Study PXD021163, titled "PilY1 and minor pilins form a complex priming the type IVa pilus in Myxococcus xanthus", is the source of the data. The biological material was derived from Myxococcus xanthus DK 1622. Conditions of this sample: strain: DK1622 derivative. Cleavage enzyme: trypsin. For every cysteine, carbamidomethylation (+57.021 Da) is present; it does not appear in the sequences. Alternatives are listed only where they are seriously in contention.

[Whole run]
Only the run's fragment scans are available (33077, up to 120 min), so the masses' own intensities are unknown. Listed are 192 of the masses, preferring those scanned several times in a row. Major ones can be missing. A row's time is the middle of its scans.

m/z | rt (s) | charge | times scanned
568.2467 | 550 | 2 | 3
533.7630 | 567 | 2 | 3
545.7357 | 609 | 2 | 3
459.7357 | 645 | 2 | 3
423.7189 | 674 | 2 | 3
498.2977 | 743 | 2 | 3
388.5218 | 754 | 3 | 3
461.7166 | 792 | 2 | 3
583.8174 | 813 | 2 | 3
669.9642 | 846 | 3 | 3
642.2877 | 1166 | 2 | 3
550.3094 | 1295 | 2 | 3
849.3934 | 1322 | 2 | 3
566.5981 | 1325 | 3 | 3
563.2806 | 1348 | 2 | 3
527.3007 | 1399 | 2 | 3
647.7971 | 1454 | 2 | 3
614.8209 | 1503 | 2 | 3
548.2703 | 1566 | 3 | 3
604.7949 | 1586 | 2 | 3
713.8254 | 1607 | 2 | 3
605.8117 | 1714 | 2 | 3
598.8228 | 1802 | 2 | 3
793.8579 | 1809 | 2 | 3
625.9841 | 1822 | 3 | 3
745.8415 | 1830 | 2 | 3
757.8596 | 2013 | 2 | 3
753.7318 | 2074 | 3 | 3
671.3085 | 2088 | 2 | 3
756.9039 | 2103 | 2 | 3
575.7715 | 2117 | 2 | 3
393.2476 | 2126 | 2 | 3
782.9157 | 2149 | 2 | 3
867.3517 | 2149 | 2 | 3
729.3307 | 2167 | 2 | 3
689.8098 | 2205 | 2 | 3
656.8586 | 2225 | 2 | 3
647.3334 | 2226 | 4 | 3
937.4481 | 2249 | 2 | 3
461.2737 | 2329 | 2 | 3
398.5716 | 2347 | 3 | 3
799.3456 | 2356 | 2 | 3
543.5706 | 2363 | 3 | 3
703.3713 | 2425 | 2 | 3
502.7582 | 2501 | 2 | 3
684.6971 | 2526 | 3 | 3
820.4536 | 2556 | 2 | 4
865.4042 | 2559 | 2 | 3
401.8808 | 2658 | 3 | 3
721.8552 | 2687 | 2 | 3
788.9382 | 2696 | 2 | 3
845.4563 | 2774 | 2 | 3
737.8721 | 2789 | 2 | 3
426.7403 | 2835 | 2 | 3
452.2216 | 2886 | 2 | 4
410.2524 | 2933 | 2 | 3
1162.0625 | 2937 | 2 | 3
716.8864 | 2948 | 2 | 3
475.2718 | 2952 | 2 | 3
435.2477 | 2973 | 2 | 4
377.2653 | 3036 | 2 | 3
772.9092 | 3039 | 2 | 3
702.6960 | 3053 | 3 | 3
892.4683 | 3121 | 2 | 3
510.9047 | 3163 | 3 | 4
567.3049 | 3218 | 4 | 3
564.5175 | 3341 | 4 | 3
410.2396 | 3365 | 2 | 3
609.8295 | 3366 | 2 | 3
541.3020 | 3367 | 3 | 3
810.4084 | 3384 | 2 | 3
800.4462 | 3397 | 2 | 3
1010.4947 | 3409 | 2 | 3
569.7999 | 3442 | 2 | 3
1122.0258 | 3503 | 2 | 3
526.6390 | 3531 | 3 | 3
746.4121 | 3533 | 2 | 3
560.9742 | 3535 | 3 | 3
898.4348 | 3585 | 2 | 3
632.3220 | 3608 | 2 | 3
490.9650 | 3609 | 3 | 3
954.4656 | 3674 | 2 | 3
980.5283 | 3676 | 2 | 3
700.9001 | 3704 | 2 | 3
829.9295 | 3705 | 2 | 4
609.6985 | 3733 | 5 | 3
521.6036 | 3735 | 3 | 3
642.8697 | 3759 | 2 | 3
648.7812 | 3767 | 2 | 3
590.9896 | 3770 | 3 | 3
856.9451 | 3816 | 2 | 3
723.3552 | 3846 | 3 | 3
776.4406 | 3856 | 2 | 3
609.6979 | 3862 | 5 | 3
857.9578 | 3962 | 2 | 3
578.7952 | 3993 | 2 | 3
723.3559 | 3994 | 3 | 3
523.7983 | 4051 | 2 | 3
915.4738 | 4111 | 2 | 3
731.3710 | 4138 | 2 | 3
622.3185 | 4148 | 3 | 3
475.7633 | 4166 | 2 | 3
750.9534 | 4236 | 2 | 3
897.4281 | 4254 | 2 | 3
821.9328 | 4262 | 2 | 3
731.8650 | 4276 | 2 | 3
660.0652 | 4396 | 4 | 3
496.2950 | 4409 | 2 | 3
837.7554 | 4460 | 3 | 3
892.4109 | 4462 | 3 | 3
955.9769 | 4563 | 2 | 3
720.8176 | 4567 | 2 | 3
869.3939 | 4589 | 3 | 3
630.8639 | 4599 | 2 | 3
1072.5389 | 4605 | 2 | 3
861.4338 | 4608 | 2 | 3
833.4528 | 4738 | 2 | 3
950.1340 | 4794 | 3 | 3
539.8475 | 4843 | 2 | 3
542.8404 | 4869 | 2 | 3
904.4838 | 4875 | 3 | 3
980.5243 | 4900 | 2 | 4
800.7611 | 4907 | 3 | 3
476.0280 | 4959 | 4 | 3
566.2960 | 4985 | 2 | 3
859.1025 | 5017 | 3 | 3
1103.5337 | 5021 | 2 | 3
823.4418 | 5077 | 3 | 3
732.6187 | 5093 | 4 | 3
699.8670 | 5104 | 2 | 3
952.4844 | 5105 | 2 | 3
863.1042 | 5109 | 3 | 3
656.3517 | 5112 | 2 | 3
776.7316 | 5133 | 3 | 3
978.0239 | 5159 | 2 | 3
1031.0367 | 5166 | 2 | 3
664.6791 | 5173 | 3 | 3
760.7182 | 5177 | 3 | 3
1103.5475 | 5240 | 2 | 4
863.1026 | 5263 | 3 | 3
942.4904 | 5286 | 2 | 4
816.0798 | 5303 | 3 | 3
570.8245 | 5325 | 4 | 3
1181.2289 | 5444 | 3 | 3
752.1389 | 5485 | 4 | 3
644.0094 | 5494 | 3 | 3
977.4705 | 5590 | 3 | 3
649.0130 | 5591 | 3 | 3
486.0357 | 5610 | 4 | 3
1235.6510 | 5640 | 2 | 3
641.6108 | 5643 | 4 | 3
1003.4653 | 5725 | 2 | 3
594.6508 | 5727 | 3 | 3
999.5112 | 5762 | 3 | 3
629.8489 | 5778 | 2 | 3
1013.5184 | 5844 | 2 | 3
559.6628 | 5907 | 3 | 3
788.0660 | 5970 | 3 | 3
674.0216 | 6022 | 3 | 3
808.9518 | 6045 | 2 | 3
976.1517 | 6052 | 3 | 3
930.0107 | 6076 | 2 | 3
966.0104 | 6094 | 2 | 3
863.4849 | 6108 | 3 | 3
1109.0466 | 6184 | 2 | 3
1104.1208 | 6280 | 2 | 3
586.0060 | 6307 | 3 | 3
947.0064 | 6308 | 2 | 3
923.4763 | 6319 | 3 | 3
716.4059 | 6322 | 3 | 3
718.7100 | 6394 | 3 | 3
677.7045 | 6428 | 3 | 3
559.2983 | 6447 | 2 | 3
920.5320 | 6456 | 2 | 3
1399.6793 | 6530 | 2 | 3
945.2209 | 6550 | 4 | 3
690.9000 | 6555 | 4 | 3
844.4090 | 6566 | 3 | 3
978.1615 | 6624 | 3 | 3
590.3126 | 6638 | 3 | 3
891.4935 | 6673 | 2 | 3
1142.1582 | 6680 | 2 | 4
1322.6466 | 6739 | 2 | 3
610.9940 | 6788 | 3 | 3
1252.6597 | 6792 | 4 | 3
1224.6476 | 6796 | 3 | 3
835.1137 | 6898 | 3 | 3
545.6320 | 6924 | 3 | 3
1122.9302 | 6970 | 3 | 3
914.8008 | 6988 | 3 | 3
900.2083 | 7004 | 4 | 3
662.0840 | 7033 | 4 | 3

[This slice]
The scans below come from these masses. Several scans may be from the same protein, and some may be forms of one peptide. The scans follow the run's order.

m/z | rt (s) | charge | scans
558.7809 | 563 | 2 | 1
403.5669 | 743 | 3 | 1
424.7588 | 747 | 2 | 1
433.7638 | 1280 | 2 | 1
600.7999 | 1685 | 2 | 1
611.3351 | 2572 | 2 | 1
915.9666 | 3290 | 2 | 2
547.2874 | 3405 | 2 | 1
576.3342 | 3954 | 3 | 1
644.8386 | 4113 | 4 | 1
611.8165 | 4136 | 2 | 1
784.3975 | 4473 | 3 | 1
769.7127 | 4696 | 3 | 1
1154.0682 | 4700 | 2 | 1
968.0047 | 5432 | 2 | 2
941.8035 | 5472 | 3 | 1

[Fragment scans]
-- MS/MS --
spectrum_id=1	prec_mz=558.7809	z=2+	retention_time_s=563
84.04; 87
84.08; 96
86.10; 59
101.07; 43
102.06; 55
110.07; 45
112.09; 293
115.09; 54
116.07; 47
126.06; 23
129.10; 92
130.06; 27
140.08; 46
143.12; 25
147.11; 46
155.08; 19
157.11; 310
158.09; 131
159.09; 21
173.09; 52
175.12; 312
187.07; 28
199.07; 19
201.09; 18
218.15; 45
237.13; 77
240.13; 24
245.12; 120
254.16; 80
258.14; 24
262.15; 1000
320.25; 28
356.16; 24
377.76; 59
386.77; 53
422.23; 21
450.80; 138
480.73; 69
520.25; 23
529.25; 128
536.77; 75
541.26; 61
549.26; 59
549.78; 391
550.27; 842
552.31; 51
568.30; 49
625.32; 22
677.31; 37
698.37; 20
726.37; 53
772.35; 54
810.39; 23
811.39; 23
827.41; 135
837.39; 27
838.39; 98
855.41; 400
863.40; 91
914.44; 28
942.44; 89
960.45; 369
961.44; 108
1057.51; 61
Marked peaks:
* 175.12 = y1
* 262.15 = y2
* 549.26 = y5
* 677.31 = y6
* 863.40 = y7
* 960.45 = y8
* 480.73 = y8++
* 254.16 = b2
* 568.30 = b4
* 625.32 = b5
* 726.37 = b6
* 855.41 = b7
* 942.44 = b8
* 157.11 = y1-H2O
* 158.09 = y1-NH3
* 245.12 = y2-NH3
* 237.13 = b2-NH3
* 422.23 = b3-H2O
* 837.39 = b7-H2O
* 838.39 = b7-NH3
* 698.37 = a6
* 827.41 = a7
* 914.44 = a8
* 549.78 = parent-H2O++
* 550.27 = parent-NH3++
* 84.04 = immonium E-H2O
* 101.07 = immonium Q
* 102.06 = immonium E
* 112.09 = immonium R-NH3
* 159.09 = immonium W
Ranking:
#1 RPWQGTESR (prob. 99%)
Protein: Polyketide synthase type I (MXAN_4298, Q1D4F0)

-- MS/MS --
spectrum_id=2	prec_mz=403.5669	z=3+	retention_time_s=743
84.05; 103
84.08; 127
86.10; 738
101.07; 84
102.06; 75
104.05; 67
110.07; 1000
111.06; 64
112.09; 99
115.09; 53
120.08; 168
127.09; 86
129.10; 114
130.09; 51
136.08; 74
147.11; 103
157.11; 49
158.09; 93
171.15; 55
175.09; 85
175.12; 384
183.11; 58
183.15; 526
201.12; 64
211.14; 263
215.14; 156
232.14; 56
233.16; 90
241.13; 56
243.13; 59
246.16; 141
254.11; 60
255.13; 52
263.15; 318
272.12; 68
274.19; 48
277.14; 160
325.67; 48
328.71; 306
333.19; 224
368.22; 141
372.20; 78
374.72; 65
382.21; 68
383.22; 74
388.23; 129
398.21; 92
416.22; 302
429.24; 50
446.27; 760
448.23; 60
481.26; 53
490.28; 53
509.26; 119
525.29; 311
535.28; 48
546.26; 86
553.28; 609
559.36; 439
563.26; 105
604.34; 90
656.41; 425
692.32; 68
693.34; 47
Marked peaks:
* 175.12 = y1
* 333.19 = y3
* 446.27 = y4
* 559.36 = y5
* 656.41 = y6
* 328.71 = y6++
* 158.09 = b3++
* 416.22 = b4
* 553.28 = b5
* 277.14 = b5++
* 325.67 = b6++
* 382.21 = b7++
* 157.11 = y1-H2O
* 429.24 = y4-NH3
* 388.23 = y7-H2O++
* 398.21 = b4-H2O
* 535.28 = b5-H2O
* 525.29 = a5
* 183.15 = int(PL-CO)
* 211.14 = int(PL)
* 86.10 = immonium L/I
* 110.07 = immonium H
* 112.09 = immonium R-NH3
Ranking:
#1 RASTHPLLGTR (prob. 99%)
Protein: Polyketide synthase type I (MXAN_4298, Q1D4F0)

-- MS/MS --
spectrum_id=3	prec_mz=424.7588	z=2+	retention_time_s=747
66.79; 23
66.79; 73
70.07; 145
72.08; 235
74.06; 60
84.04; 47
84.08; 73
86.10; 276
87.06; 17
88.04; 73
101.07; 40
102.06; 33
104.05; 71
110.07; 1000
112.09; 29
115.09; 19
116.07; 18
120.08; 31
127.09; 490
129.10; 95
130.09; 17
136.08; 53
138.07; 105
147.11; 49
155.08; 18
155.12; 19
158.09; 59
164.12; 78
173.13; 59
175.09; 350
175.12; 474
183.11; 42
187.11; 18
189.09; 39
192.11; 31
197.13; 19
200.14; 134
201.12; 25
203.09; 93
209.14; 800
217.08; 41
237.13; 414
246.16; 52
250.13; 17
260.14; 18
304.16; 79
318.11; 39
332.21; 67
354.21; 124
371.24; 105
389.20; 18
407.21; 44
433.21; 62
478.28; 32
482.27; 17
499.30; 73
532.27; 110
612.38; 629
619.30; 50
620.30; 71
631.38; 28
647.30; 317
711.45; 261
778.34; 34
Marked peaks:
* 175.12 = y1
* 371.24 = y3
* 499.30 = y4
* 612.38 = y5
* 711.45 = y6
* 237.13 = b2
* 478.28 = b4
* 158.09 = y1-NH3
* 354.21 = y3-NH3
* 482.27 = y4-NH3
* 332.21 = b3-H2O
* 209.14 = a2
* 197.13 = int(PV)
* 70.07 = immonium P
* 72.08 = immonium V
* 84.04 = immonium Q-NH3
* 86.10 = immonium L/I
* 101.07 = immonium Q
* 110.07 = immonium H
* 112.09 = immonium R-NH3
Ranking:
#1 HVLQPVR (prob. 99%)
Protein: Polyketide synthase type I (MXAN_4298, Q1D4F0)

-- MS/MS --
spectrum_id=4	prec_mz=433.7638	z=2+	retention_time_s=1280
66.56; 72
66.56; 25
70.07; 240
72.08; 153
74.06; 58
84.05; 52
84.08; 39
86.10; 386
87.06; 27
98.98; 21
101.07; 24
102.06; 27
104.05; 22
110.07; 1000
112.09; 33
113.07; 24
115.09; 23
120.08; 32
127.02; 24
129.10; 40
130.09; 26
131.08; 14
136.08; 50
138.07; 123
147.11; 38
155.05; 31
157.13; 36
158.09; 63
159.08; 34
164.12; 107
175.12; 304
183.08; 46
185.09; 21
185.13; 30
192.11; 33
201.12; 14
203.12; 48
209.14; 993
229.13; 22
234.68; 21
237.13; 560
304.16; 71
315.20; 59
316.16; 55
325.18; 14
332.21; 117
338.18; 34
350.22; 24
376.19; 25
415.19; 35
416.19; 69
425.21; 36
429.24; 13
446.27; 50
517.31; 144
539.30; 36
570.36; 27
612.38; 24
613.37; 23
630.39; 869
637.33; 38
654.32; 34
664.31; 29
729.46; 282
Marked peaks:
* 175.12 = y1
* 446.27 = y4
* 517.31 = y5
* 630.39 = y6
* 729.46 = y7
* 237.13 = b2
* 350.22 = b3
* 158.09 = y1-NH3
* 229.13 = y2-NH3
* 316.16 = y3-NH3
* 429.24 = y4-NH3
* 612.38 = y6-H2O
* 613.37 = y6-NH3
* 332.21 = b3-H2O
* 209.14 = a2
* 131.08 = int(SA-CO)
* 157.13 = int(LA-CO)
* 159.08 = int(SA)
* 185.13 = int(LA)
* 201.12 = int(LS)
* 72.08 = immonium V
* 86.10 = immonium L/I
* 110.07 = immonium H
* 112.09 = immonium R-NH3
Ranking:
#1 HVLALSAR (prob. 99%)
Protein: Polyketide synthase type I (MXAN_4298, Q1D4F0)

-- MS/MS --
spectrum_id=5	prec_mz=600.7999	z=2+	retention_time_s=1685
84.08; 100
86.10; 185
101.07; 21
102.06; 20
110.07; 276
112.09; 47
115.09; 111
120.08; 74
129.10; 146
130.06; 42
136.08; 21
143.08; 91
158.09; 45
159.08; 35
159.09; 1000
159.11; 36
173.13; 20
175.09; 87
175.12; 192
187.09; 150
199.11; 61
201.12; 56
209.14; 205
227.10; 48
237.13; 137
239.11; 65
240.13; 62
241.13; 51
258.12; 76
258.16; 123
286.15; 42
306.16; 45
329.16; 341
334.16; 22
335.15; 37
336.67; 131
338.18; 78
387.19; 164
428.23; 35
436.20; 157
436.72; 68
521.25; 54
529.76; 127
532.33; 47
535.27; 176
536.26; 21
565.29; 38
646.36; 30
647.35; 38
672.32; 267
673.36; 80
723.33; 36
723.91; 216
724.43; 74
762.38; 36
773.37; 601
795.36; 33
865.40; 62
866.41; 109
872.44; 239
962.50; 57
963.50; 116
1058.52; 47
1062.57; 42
Marked peaks:
* 175.12 = y1
* 436.20 = y3
* 535.27 = y4
* 672.32 = y5
* 336.67 = y5++
* 773.37 = y6
* 387.19 = y6++
* 872.44 = y7
* 436.72 = y7++
* 1058.52 = y8
* 529.76 = y8++
* 565.29 = y9++
* 143.08 = b2
* 329.16 = b3
* 428.23 = b4
* 158.09 = y1-NH3
* 521.25 = y8-NH3++
* 115.09 = a2
* 173.13 = int(VT-CO)
* 201.12 = int(VT)
* 209.14 = int(HV-CO)
* 237.13 = int(HV)
* 239.11 = int(TH)
* 258.12 = int(AW)
* 258.16 = int(WV-CO)
* 286.15 = int(WV)
* 338.18 = int(VTH)
* 110.07 = immonium H
* 112.09 = immonium R-NH3
* 159.09 = immonium W
Ranking:
#1 AAWVTHVTCR (prob. 99%)
Protein: Polyketide synthase type I (MXAN_4298, Q1D4F0)

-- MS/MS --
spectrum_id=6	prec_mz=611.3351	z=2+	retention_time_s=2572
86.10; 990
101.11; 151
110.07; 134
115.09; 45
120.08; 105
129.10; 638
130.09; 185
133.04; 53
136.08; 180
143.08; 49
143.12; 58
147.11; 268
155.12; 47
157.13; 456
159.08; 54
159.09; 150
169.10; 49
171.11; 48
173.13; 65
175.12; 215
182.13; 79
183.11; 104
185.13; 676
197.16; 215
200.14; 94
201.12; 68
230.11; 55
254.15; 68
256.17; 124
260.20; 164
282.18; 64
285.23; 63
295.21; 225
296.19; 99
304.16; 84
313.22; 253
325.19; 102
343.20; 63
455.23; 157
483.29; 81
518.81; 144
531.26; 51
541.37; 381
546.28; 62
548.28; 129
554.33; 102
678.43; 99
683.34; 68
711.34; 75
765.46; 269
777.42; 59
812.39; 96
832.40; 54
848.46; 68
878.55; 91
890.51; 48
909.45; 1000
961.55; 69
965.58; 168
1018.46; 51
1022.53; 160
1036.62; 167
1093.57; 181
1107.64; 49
Marked peaks:
* 175.12 = y1
* 304.16 = y2
* 548.28 = y4
* 711.34 = y5
* 812.39 = y6
* 909.45 = y7
* 455.23 = y7++
* 1022.53 = y8
* 1093.57 = y9
* 200.14 = b2
* 313.22 = b3
* 256.17 = b5++
* 531.26 = y4-NH3
* 182.13 = b2-H2O
* 183.11 = b2-NH3
* 295.21 = b3-H2O
* 296.19 = b3-NH3
* 101.11 = a1
* 285.23 = a3
* 282.18 = int(ALP)
* 86.10 = immonium L/I
* 120.08 = immonium F
* 136.08 = immonium Y
Ranking:
#1 KALPTYPFER (prob. 99%)
Protein: Polyketide synthase type I (MXAN_4298, Q1D4F0)
Probable co-eluting peptide: LAASLSHPAILK [z=2] - y1 147.11, b2 185.13, y2 260.20, b4 343.20, y5 541.37, y6 678.43, y7 765.46, b8 777.42, b9 848.46, y8 878.55, b10 961.55, y9 965.58, y10 1036.62

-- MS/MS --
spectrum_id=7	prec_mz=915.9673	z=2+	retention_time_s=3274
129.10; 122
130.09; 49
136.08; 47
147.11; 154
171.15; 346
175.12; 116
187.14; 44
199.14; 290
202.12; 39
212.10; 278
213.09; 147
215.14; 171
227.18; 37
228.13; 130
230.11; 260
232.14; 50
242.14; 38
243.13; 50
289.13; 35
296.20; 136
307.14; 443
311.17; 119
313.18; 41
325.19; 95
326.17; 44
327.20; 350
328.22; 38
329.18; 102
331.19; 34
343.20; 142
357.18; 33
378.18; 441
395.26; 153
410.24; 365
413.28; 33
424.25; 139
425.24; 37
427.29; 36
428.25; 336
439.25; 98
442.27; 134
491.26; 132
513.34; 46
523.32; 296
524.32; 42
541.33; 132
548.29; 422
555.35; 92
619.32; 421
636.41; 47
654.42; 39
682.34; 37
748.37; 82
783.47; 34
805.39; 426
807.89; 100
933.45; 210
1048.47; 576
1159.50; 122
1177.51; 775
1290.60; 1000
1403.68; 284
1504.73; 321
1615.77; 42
Marked peaks:
* 147.11 = y1
* 307.14 = y2
* 378.18 = y3
* 491.26 = y4
* 548.29 = y5
* 619.32 = y6
* 748.37 = y7
* 805.39 = y8
* 933.45 = y9
* 1048.47 = y10
* 1177.51 = y11
* 1290.60 = y12
* 1403.68 = y13
* 1504.73 = y14
* 199.14 = b2
* 327.20 = b3
* 428.25 = b4
* 541.33 = b5
* 654.42 = b6
* 783.47 = b7
* 129.10 = y1-H2O
* 130.09 = y1-NH3
* 289.13 = y2-H2O
* 1159.50 = y11-H2O
* 1615.77 = y15-NH3
* 807.89 = y15-H2O++
* 410.24 = b4-H2O
* 523.32 = b5-H2O
* 636.41 = b6-H2O
* 171.15 = a2
* 513.34 = a5
* 187.14 = int(TL-CO)
* 202.12 = int(QT-CO)
* 212.10 = int(QT-H2O)
* 215.14 = int(TL)
* 227.18 = int(LL)
* 228.13 = int(VQ)
* 230.11 = int(QT)
* 243.13 = int(LE)
* 311.17 = int(VQT-H2O)
* 325.19 = int(QTL-H2O)
* 328.22 = int(TLL)
* 329.18 = int(VQT)
* 343.20 = int(QTL)
* 442.27 = int(VQTL)
Ranking:
#1 VVQTLLEDQGEAGLACK (prob. 99%)
Protein: Polyketide synthase type I (MXAN_4298, Q1D4F0)

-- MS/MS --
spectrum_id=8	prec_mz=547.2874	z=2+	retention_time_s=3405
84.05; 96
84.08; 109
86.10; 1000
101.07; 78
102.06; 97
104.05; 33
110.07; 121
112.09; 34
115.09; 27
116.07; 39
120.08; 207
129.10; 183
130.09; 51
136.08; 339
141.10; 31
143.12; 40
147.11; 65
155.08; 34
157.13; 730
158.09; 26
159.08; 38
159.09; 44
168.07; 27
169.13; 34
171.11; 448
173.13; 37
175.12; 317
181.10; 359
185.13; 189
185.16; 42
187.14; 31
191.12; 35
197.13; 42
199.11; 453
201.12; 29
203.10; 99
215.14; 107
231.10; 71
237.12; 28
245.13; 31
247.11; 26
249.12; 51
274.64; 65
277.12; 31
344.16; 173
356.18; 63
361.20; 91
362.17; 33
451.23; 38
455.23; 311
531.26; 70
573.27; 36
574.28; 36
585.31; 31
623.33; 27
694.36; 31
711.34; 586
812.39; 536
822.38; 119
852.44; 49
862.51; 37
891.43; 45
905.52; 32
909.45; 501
Compared with scan 6, this peptide measures about 128.10 Da lighter. Shared peaks include scan 6's y1, y5, y6, y7 and y7++. Moved by the same mass: that scan's b3 to 185.13 (b2 here).
Marked peaks:
* 175.12 = y1
* 451.23 = y3
* 274.64 = y4++
* 711.34 = y5
* 356.18 = y5++
* 812.39 = y6
* 909.45 = y7
* 455.23 = y7++
* 185.13 = b2
* 158.09 = y1-NH3
* 531.26 = y4-NH3
* 157.13 = a2
* 171.11 = int(PT-CO)
* 181.10 = int(PT-H2O)
* 199.11 = int(PT)
* 245.13 = int(PF)
* 249.12 = int(FE-CO)
* 277.12 = int(FE)
* 344.16 = int(PTY-H2O)
* 362.17 = int(PTY)
* 84.05 = immonium E-H2O
* 86.10 = immonium L/I
* 102.06 = immonium E
* 112.09 = immonium R-NH3
* 120.08 = immonium F
* 136.08 = immonium Y
Ranking:
#1 ALPTYPFER (prob. 99%)
Protein: Polyketide synthase type I (MXAN_4298, Q1D4F0)

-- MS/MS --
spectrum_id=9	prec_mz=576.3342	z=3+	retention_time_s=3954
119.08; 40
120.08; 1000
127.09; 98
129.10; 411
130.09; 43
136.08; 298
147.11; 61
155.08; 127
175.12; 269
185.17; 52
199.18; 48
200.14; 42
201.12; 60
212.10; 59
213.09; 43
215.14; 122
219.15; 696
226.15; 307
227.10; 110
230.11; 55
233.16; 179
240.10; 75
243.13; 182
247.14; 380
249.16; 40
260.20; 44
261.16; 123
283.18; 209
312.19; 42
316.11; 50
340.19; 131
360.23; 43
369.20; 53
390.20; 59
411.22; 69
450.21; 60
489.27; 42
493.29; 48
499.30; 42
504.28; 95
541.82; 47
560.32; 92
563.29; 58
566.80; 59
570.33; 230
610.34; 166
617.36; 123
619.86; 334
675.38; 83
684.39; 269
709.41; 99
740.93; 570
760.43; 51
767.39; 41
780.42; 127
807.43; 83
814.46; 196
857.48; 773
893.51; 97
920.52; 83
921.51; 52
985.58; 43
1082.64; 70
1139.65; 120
Marked peaks:
* 175.12 = y1
* 560.32 = y5
* 760.43 = y7
* 857.48 = y8
* 985.58 = y9
* 493.29 = y9++
* 1082.64 = y10
* 541.82 = y10++
* 1139.65 = y11
* 570.33 = y11++
* 619.86 = y12++
* 684.39 = y13++
* 740.93 = y14++
* 814.46 = y15++
* 247.14 = b2
* 360.23 = b3
* 489.27 = b4
* 675.38 = y13-H2O++
* 219.15 = a2
* 127.09 = int(GP-CO)
* 155.08 = int(GP)
* 201.12 = int(SL)
* 215.14 = int(LE-CO)
* 226.15 = int(PK)
* 233.16 = int(FL-CO)
* 243.13 = int(LE)
* 261.16 = int(FL)
* 283.18 = int(GPK)
* 390.20 = int(FLE)
* 120.08 = immonium F
Ranking:
#1 VFLEVGPKPSLSNLAR (prob. 99%)
Protein: Polyketide synthase type I (MXAN_4298, Q1D4F0)

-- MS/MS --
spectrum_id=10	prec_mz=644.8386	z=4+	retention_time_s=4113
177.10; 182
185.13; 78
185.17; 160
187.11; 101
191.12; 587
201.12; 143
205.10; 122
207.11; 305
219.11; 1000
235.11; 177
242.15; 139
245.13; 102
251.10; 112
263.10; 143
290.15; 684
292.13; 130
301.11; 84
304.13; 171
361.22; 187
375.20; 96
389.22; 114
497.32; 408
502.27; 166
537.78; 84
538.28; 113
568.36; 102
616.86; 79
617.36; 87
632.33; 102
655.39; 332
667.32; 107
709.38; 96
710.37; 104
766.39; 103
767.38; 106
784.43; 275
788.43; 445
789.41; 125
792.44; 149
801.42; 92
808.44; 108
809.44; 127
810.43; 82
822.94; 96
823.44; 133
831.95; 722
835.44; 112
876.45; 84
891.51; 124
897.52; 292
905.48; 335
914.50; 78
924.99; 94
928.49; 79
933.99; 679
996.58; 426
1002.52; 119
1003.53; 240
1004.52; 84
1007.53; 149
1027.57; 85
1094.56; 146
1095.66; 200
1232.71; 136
Marked peaks:
* 497.32 = y4
* 568.36 = y5
* 655.39 = y6
* 784.43 = y7
* 897.52 = y8
* 996.58 = y9
* 1095.66 = y10
* 1232.71 = y11
* 616.86 = y11++
* 788.43 = y15++
* 831.95 = y16++
* 905.48 = y17++
* 933.99 = y18++
* 1007.53 = y19++
* 1094.56 = y21++
* 810.43 = y24+++
* 219.11 = b2
* 290.15 = b3
* 389.22 = b4
* 767.38 = b8
* 822.94 = y16-H2O++
* 823.44 = y16-NH3++
* 924.99 = y18-H2O++
* 191.12 = a2
* 361.22 = a4
* 177.10 = int(FG-CO)
* 187.11 = int(VS)
* 205.10 = int(FG)
* 207.11 = int(SF-CO)
* 235.11 = int(SF)
* 242.15 = int(AAV)
* 292.13 = int(SFG)
* 617.36 = y11++ isotope
Ranking:
#1 FAAVSSFGFSGTNAHVVLESAPRPK (prob. 99%)
Protein: Polyketide synthase type I (MXAN_4298, Q1D4F0)

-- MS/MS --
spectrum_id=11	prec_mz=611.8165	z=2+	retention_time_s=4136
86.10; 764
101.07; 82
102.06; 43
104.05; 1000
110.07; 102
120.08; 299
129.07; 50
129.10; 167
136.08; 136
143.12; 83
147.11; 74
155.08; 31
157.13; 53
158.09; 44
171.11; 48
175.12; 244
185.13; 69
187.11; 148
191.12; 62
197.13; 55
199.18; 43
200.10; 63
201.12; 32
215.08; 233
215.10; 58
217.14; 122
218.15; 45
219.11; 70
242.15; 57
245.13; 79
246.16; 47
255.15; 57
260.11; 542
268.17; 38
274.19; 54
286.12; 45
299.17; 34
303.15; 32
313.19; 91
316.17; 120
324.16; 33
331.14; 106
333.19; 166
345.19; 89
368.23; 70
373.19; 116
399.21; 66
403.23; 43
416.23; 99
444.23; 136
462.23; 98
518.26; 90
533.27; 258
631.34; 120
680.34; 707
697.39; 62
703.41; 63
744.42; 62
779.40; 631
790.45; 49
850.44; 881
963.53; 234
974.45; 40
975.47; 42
Marked peaks:
* 175.12 = y1
* 246.16 = y2
* 333.19 = y3
* 462.23 = y4
* 533.27 = y5
* 680.34 = y6
* 779.40 = y7
* 850.44 = y8
* 963.53 = y9
* 129.07 = b2
* 260.11 = b3
* 373.19 = b4
* 444.23 = b5
* 158.09 = y1-NH3
* 101.07 = a2
* 345.19 = a4
* 416.23 = a5
* 143.12 = int(AV-CO)
* 157.13 = int(LA-CO)
* 171.11 = int(AV)
* 185.13 = int(LA)
* 191.12 = int(FA-CO)
* 217.14 = int(ML-CO)
* 219.11 = int(FA)
* 245.13 = int(ML)
* 316.17 = int(AML)
* 86.10 = immonium L/I
* 102.06 = immonium E
* 104.05 = immonium M
* 120.08 = immonium F
Ranking:
#1 GAMLAVFAESAR (prob. 99%)
Protein: Polyketide synthase type I (MXAN_4298, Q1D4F0)
Probable co-eluting peptide: SKGNYTPPEIILDEVR [z=3] - y2 274.19, y3 403.23, y4 518.26, y5 631.34, y6 744.42, b9 974.45

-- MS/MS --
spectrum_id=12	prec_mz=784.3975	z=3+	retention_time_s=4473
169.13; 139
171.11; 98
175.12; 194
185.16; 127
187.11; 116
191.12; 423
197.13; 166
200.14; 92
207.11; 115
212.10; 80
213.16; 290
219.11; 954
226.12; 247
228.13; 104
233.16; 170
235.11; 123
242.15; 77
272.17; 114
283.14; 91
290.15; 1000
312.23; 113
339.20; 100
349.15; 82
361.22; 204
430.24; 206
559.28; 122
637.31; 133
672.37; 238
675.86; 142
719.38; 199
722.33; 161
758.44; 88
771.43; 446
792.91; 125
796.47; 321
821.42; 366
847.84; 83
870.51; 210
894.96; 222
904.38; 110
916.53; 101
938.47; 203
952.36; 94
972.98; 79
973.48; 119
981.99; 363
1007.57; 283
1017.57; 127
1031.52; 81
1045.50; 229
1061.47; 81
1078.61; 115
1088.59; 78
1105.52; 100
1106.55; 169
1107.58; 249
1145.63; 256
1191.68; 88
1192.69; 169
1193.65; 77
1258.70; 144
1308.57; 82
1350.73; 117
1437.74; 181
Relative to scan 10, this peptide measures about 225.15 Da lighter. Shared peaks include that scan's b2 and b3. Shifted by that mass: that scan's y4 to 272.17 (y2 here), y6 to 430.24 (y4 here), y7 to 559.28 (y5 here), y8 to 672.37 (y6 here), y9 to 771.43 (y7 here).
Marked peaks:
* 175.12 = y1
* 272.17 = y2
* 430.24 = y4
* 559.28 = y5
* 672.37 = y6
* 771.43 = y7
* 870.51 = y8
* 1007.57 = y9
* 1078.61 = y10
* 675.86 = y13++
* 1437.74 = y14
* 719.38 = y14++
* 792.91 = y15++
* 821.42 = y16++
* 894.96 = y17++
* 938.47 = y18++
* 981.99 = y19++
* 1031.52 = y20++
* 219.11 = b2
* 290.15 = b3
* 207.11 = y4-NH3++
* 972.98 = y19-H2O++
* 973.48 = y19-NH3++
* 191.12 = a2
* 171.11 = int(AV)
* 185.16 = int(VL-CO)
* 187.11 = int(VS)
* 213.16 = int(VL)
* 235.11 = int(SF)
* 242.15 = int(AAV)
* 312.23 = int(VVL)
* 349.15 = int(GFSG)
Ranking:
#1 FAAVSSFGFSGTNAHVVLESAPR (prob. 99%)
Protein: Polyketide synthase type I (MXAN_4298, Q1D4F0)

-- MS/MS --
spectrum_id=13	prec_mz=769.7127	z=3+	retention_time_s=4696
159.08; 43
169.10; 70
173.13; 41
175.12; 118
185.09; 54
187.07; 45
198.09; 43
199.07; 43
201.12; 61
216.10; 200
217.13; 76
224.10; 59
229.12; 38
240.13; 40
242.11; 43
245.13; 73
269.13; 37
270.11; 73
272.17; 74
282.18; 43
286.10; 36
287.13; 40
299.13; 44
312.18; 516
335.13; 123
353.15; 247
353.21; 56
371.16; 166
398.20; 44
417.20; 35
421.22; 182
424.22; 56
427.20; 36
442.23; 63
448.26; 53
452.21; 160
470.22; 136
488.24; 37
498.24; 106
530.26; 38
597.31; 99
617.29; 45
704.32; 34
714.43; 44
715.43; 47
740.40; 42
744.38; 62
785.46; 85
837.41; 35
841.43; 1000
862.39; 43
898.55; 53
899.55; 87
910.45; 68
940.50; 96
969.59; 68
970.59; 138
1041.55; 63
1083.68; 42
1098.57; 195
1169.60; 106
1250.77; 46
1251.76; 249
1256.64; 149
Marked peaks:
* 175.12 = y1
* 312.18 = y2
* 427.20 = y3
* 498.24 = y4
* 597.31 = y5
* 744.38 = y6
* 841.43 = y7
* 421.22 = y7++
* 940.50 = y8
* 1041.55 = y9
* 1098.57 = y10
* 1169.60 = y11
* 1256.64 = y12
* 910.45 = y17++
* 187.07 = b2
* 488.24 = b5
* 270.11 = b3-H2O
* 371.16 = b4-H2O
* 470.22 = b5-H2O
* 704.32 = b7-H2O
* 159.08 = a2
* 173.13 = int(TV-CO)
* 201.12 = int(TV)
* 217.13 = int(PF-CO)
* 245.13 = int(PF)
* 417.20 = int(SSEL)
* 530.26 = int(PFVAD)
Ranking:
#1 EGTTVFSSELSAGTVPFVADHR (prob. 99%)
Protein: Polyketide synthase type I (MXAN_4298, Q1D4F0)
Probable co-eluting peptide: NTAPAIALAAVQVAAR [z=2] - b2 216.10, b3 287.13, y7 714.43, y8 785.46, y10 969.59

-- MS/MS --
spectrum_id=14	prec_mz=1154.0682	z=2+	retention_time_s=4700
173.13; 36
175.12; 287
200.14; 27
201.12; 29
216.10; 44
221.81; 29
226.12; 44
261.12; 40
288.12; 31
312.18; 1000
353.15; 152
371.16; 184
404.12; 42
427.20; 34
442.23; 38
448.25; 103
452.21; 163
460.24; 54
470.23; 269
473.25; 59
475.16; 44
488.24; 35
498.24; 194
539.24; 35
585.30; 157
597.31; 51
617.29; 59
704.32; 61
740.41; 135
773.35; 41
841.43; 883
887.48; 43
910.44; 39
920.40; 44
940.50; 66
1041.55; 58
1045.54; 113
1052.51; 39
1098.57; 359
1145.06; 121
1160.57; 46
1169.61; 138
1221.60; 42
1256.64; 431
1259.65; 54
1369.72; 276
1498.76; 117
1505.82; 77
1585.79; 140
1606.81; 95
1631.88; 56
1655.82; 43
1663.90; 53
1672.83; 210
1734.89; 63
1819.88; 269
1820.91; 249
Same neutral mass as scan 13, at another charge and at about the same time. Shared peaks include scan 13's y4, y5, y7, y8, y9, y10, y11 and y12.
Marked peaks:
* 175.12 = y1
* 312.18 = y2
* 427.20 = y3
* 498.24 = y4
* 597.31 = y5
* 841.43 = y7
* 940.50 = y8
* 1041.55 = y9
* 1098.57 = y10
* 1169.61 = y11
* 1256.64 = y12
* 1369.72 = y13
* 1498.76 = y14
* 1585.79 = y15
* 1672.83 = y16
* 288.12 = b3
* 1052.51 = y20-NH3++
* 371.16 = b4-H2O
* 470.23 = b5-H2O
* 617.29 = b6-H2O
* 704.32 = b7-H2O
* 920.40 = b9-H2O
* 1145.06 = parent-H2O++
* 173.13 = int(TV-CO)
* 201.12 = int(TV)
* 216.10 = int(SAG)
Ranking:
#1 EGTTVFSSELSAGTVPFVADHR (prob. 99%)
Protein: Polyketide synthase type I (MXAN_4298, Q1D4F0)

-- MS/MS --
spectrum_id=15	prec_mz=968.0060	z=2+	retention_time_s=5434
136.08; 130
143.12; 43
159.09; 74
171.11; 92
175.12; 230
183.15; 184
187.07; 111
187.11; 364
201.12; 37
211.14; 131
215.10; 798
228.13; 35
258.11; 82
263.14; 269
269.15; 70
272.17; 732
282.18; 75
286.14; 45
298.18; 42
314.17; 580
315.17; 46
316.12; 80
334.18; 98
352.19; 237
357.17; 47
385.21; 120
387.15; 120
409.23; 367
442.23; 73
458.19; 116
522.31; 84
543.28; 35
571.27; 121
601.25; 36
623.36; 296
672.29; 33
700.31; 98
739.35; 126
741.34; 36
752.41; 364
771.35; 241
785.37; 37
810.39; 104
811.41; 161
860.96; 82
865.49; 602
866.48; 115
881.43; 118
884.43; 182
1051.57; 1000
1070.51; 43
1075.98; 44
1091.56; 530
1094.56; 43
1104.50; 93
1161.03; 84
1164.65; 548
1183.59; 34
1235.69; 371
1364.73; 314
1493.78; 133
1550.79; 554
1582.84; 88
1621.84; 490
Marked peaks:
* 175.12 = y1
* 272.17 = y2
* 409.23 = y3
* 522.31 = y4
* 623.36 = y5
* 752.41 = y6
* 865.49 = y7
* 1051.57 = y8
* 1164.65 = y9
* 1235.69 = y10
* 1364.73 = y11
* 1493.78 = y12
* 1550.79 = y13
* 1621.84 = y14
* 860.96 = y15++
* 215.10 = b2
* 314.17 = b3
* 385.21 = b4
* 442.23 = b5
* 571.27 = b6
* 700.31 = b7
* 771.35 = b8
* 884.43 = b9
* 1070.51 = b10
* 1183.59 = b11
* 187.11 = a2
* 543.28 = a6
* 143.12 = int(VA-CO)
* 171.11 = int(VA)
* 187.07 = int(GE)
* 228.13 = int(VAG)
* 258.11 = int(AGE)
* 316.12 = int(GEE)
* 357.17 = int(VAGE)
* 387.15 = int(AGEE)
* 159.09 = immonium W
Ranking:
#1 DVVAGEEALWLETLHPR (prob. 99%)
Protein: Polyketide synthase type I (MXAN_4298, Q1D4F0)
Probable co-eluting peptide: GKGGSM[Oxidation]HIFDIEHHFYGGYGIVGGQIPLAAGMAFASR [z=4] - y7 739.35, y8 810.39, y9 881.43, y11 1091.56

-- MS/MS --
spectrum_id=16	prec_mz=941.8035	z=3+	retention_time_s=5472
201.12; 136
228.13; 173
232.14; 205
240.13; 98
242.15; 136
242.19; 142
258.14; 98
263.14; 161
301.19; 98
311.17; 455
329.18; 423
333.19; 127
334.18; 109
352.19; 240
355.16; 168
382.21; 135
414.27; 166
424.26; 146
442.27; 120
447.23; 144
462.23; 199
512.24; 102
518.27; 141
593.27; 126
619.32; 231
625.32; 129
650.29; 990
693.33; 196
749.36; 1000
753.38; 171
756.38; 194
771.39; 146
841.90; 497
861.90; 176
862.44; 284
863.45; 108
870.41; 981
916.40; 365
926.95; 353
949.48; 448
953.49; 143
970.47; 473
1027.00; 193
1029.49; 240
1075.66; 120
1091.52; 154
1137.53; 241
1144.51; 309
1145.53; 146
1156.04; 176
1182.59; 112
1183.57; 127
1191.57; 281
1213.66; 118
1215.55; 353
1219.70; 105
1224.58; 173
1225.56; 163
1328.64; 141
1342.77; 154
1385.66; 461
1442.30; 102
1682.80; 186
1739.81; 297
Marked peaks:
* 232.14 = y2
* 333.19 = y3
* 447.23 = y4
* 518.27 = y5
* 619.32 = y6
* 756.38 = y7
* 916.40 = y8
* 1029.49 = y9
* 1144.51 = y10
* 1215.55 = y11
* 1328.64 = y12
* 1385.66 = y13
* 693.33 = y13++
* 1682.80 = y16
* 841.90 = y16++
* 1739.81 = y17
* 870.41 = y17++
* 926.95 = y18++
* 970.47 = y19++
* 1027.00 = y20++
* 1091.52 = y21++
* 1156.04 = y22++
* 1191.57 = y23++
* 242.15 = b3
* 329.18 = b4
* 442.27 = b5
* 771.39 = b8
* 861.90 = y17-NH3++
* 311.17 = b4-H2O
* 424.26 = b5-H2O
* 753.38 = b8-H2O
* 953.49 = b10-H2O
* 301.19 = a4
* 414.27 = a5
* 201.12 = int(SI)
* 240.13 = int(GSI-H2O)
* 258.14 = int(GSI)
* 355.16 = int(GPAE)
Ranking:
#1 LAGSIAEELSLGPAEGLADICHTANTGR (prob. 99%)
Protein: Polyketide synthase type I (MXAN_4298, Q1D4F0)

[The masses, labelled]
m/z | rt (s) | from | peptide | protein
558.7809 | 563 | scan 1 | RPWQGTESR | Polyketide synthase type I (Q1D4F0)
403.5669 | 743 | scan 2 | RASTHPLLGTR | Polyketide synthase type I (Q1D4F0)
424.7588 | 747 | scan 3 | HVLQPVR | Polyketide synthase type I (Q1D4F0)
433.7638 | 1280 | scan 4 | HVLALSAR | Polyketide synthase type I (Q1D4F0)
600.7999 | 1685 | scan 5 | AAWVTHVTCR | Polyketide synthase type I (Q1D4F0)
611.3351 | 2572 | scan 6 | KALPTYPFER | Polyketide synthase type I (Q1D4F0)
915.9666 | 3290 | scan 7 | VVQTLLEDQGEAGLACK | Polyketide synthase type I (Q1D4F0)
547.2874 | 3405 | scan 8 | ALPTYPFER | Polyketide synthase type I (Q1D4F0)
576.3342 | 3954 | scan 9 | VFLEVGPKPSLSNLAR | Polyketide synthase type I (Q1D4F0)
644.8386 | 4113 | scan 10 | FAAVSSFGFSGTNAHVVLESAPRPK | Polyketide synthase type I (Q1D4F0)
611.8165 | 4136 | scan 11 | GAMLAVFAESAR | Polyketide synthase type I (Q1D4F0)
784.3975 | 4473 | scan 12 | FAAVSSFGFSGTNAHVVLESAPR | Polyketide synthase type I (Q1D4F0)
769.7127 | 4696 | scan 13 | EGTTVFSSELSAGTVPFVADHR | Polyketide synthase type I (Q1D4F0)
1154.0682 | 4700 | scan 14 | EGTTVFSSELSAGTVPFVADHR | Polyketide synthase type I (Q1D4F0)
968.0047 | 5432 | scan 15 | DVVAGEEALWLETLHPR | Polyketide synthase type I (Q1D4F0)
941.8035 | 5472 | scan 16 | LAGSIAEELSLGPAEGLADICHTANTGR | Polyketide synthase type I (Q1D4F0)

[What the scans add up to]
- Scans 1, 2, 3, 4, 5, 6, 7, 8, 9, 10, 11, 12, 13, 14, 15 and 16: 15 peptides of Polyketide synthase type I (MXAN_4298, Q1D4F0). These scans cover residues 432-465, 476-483, 491-518, 692-703, 807-813, 828-860, 895-904, 921-931, 939-960, 1009-1025 and 1043-1052 of its 1853 residues.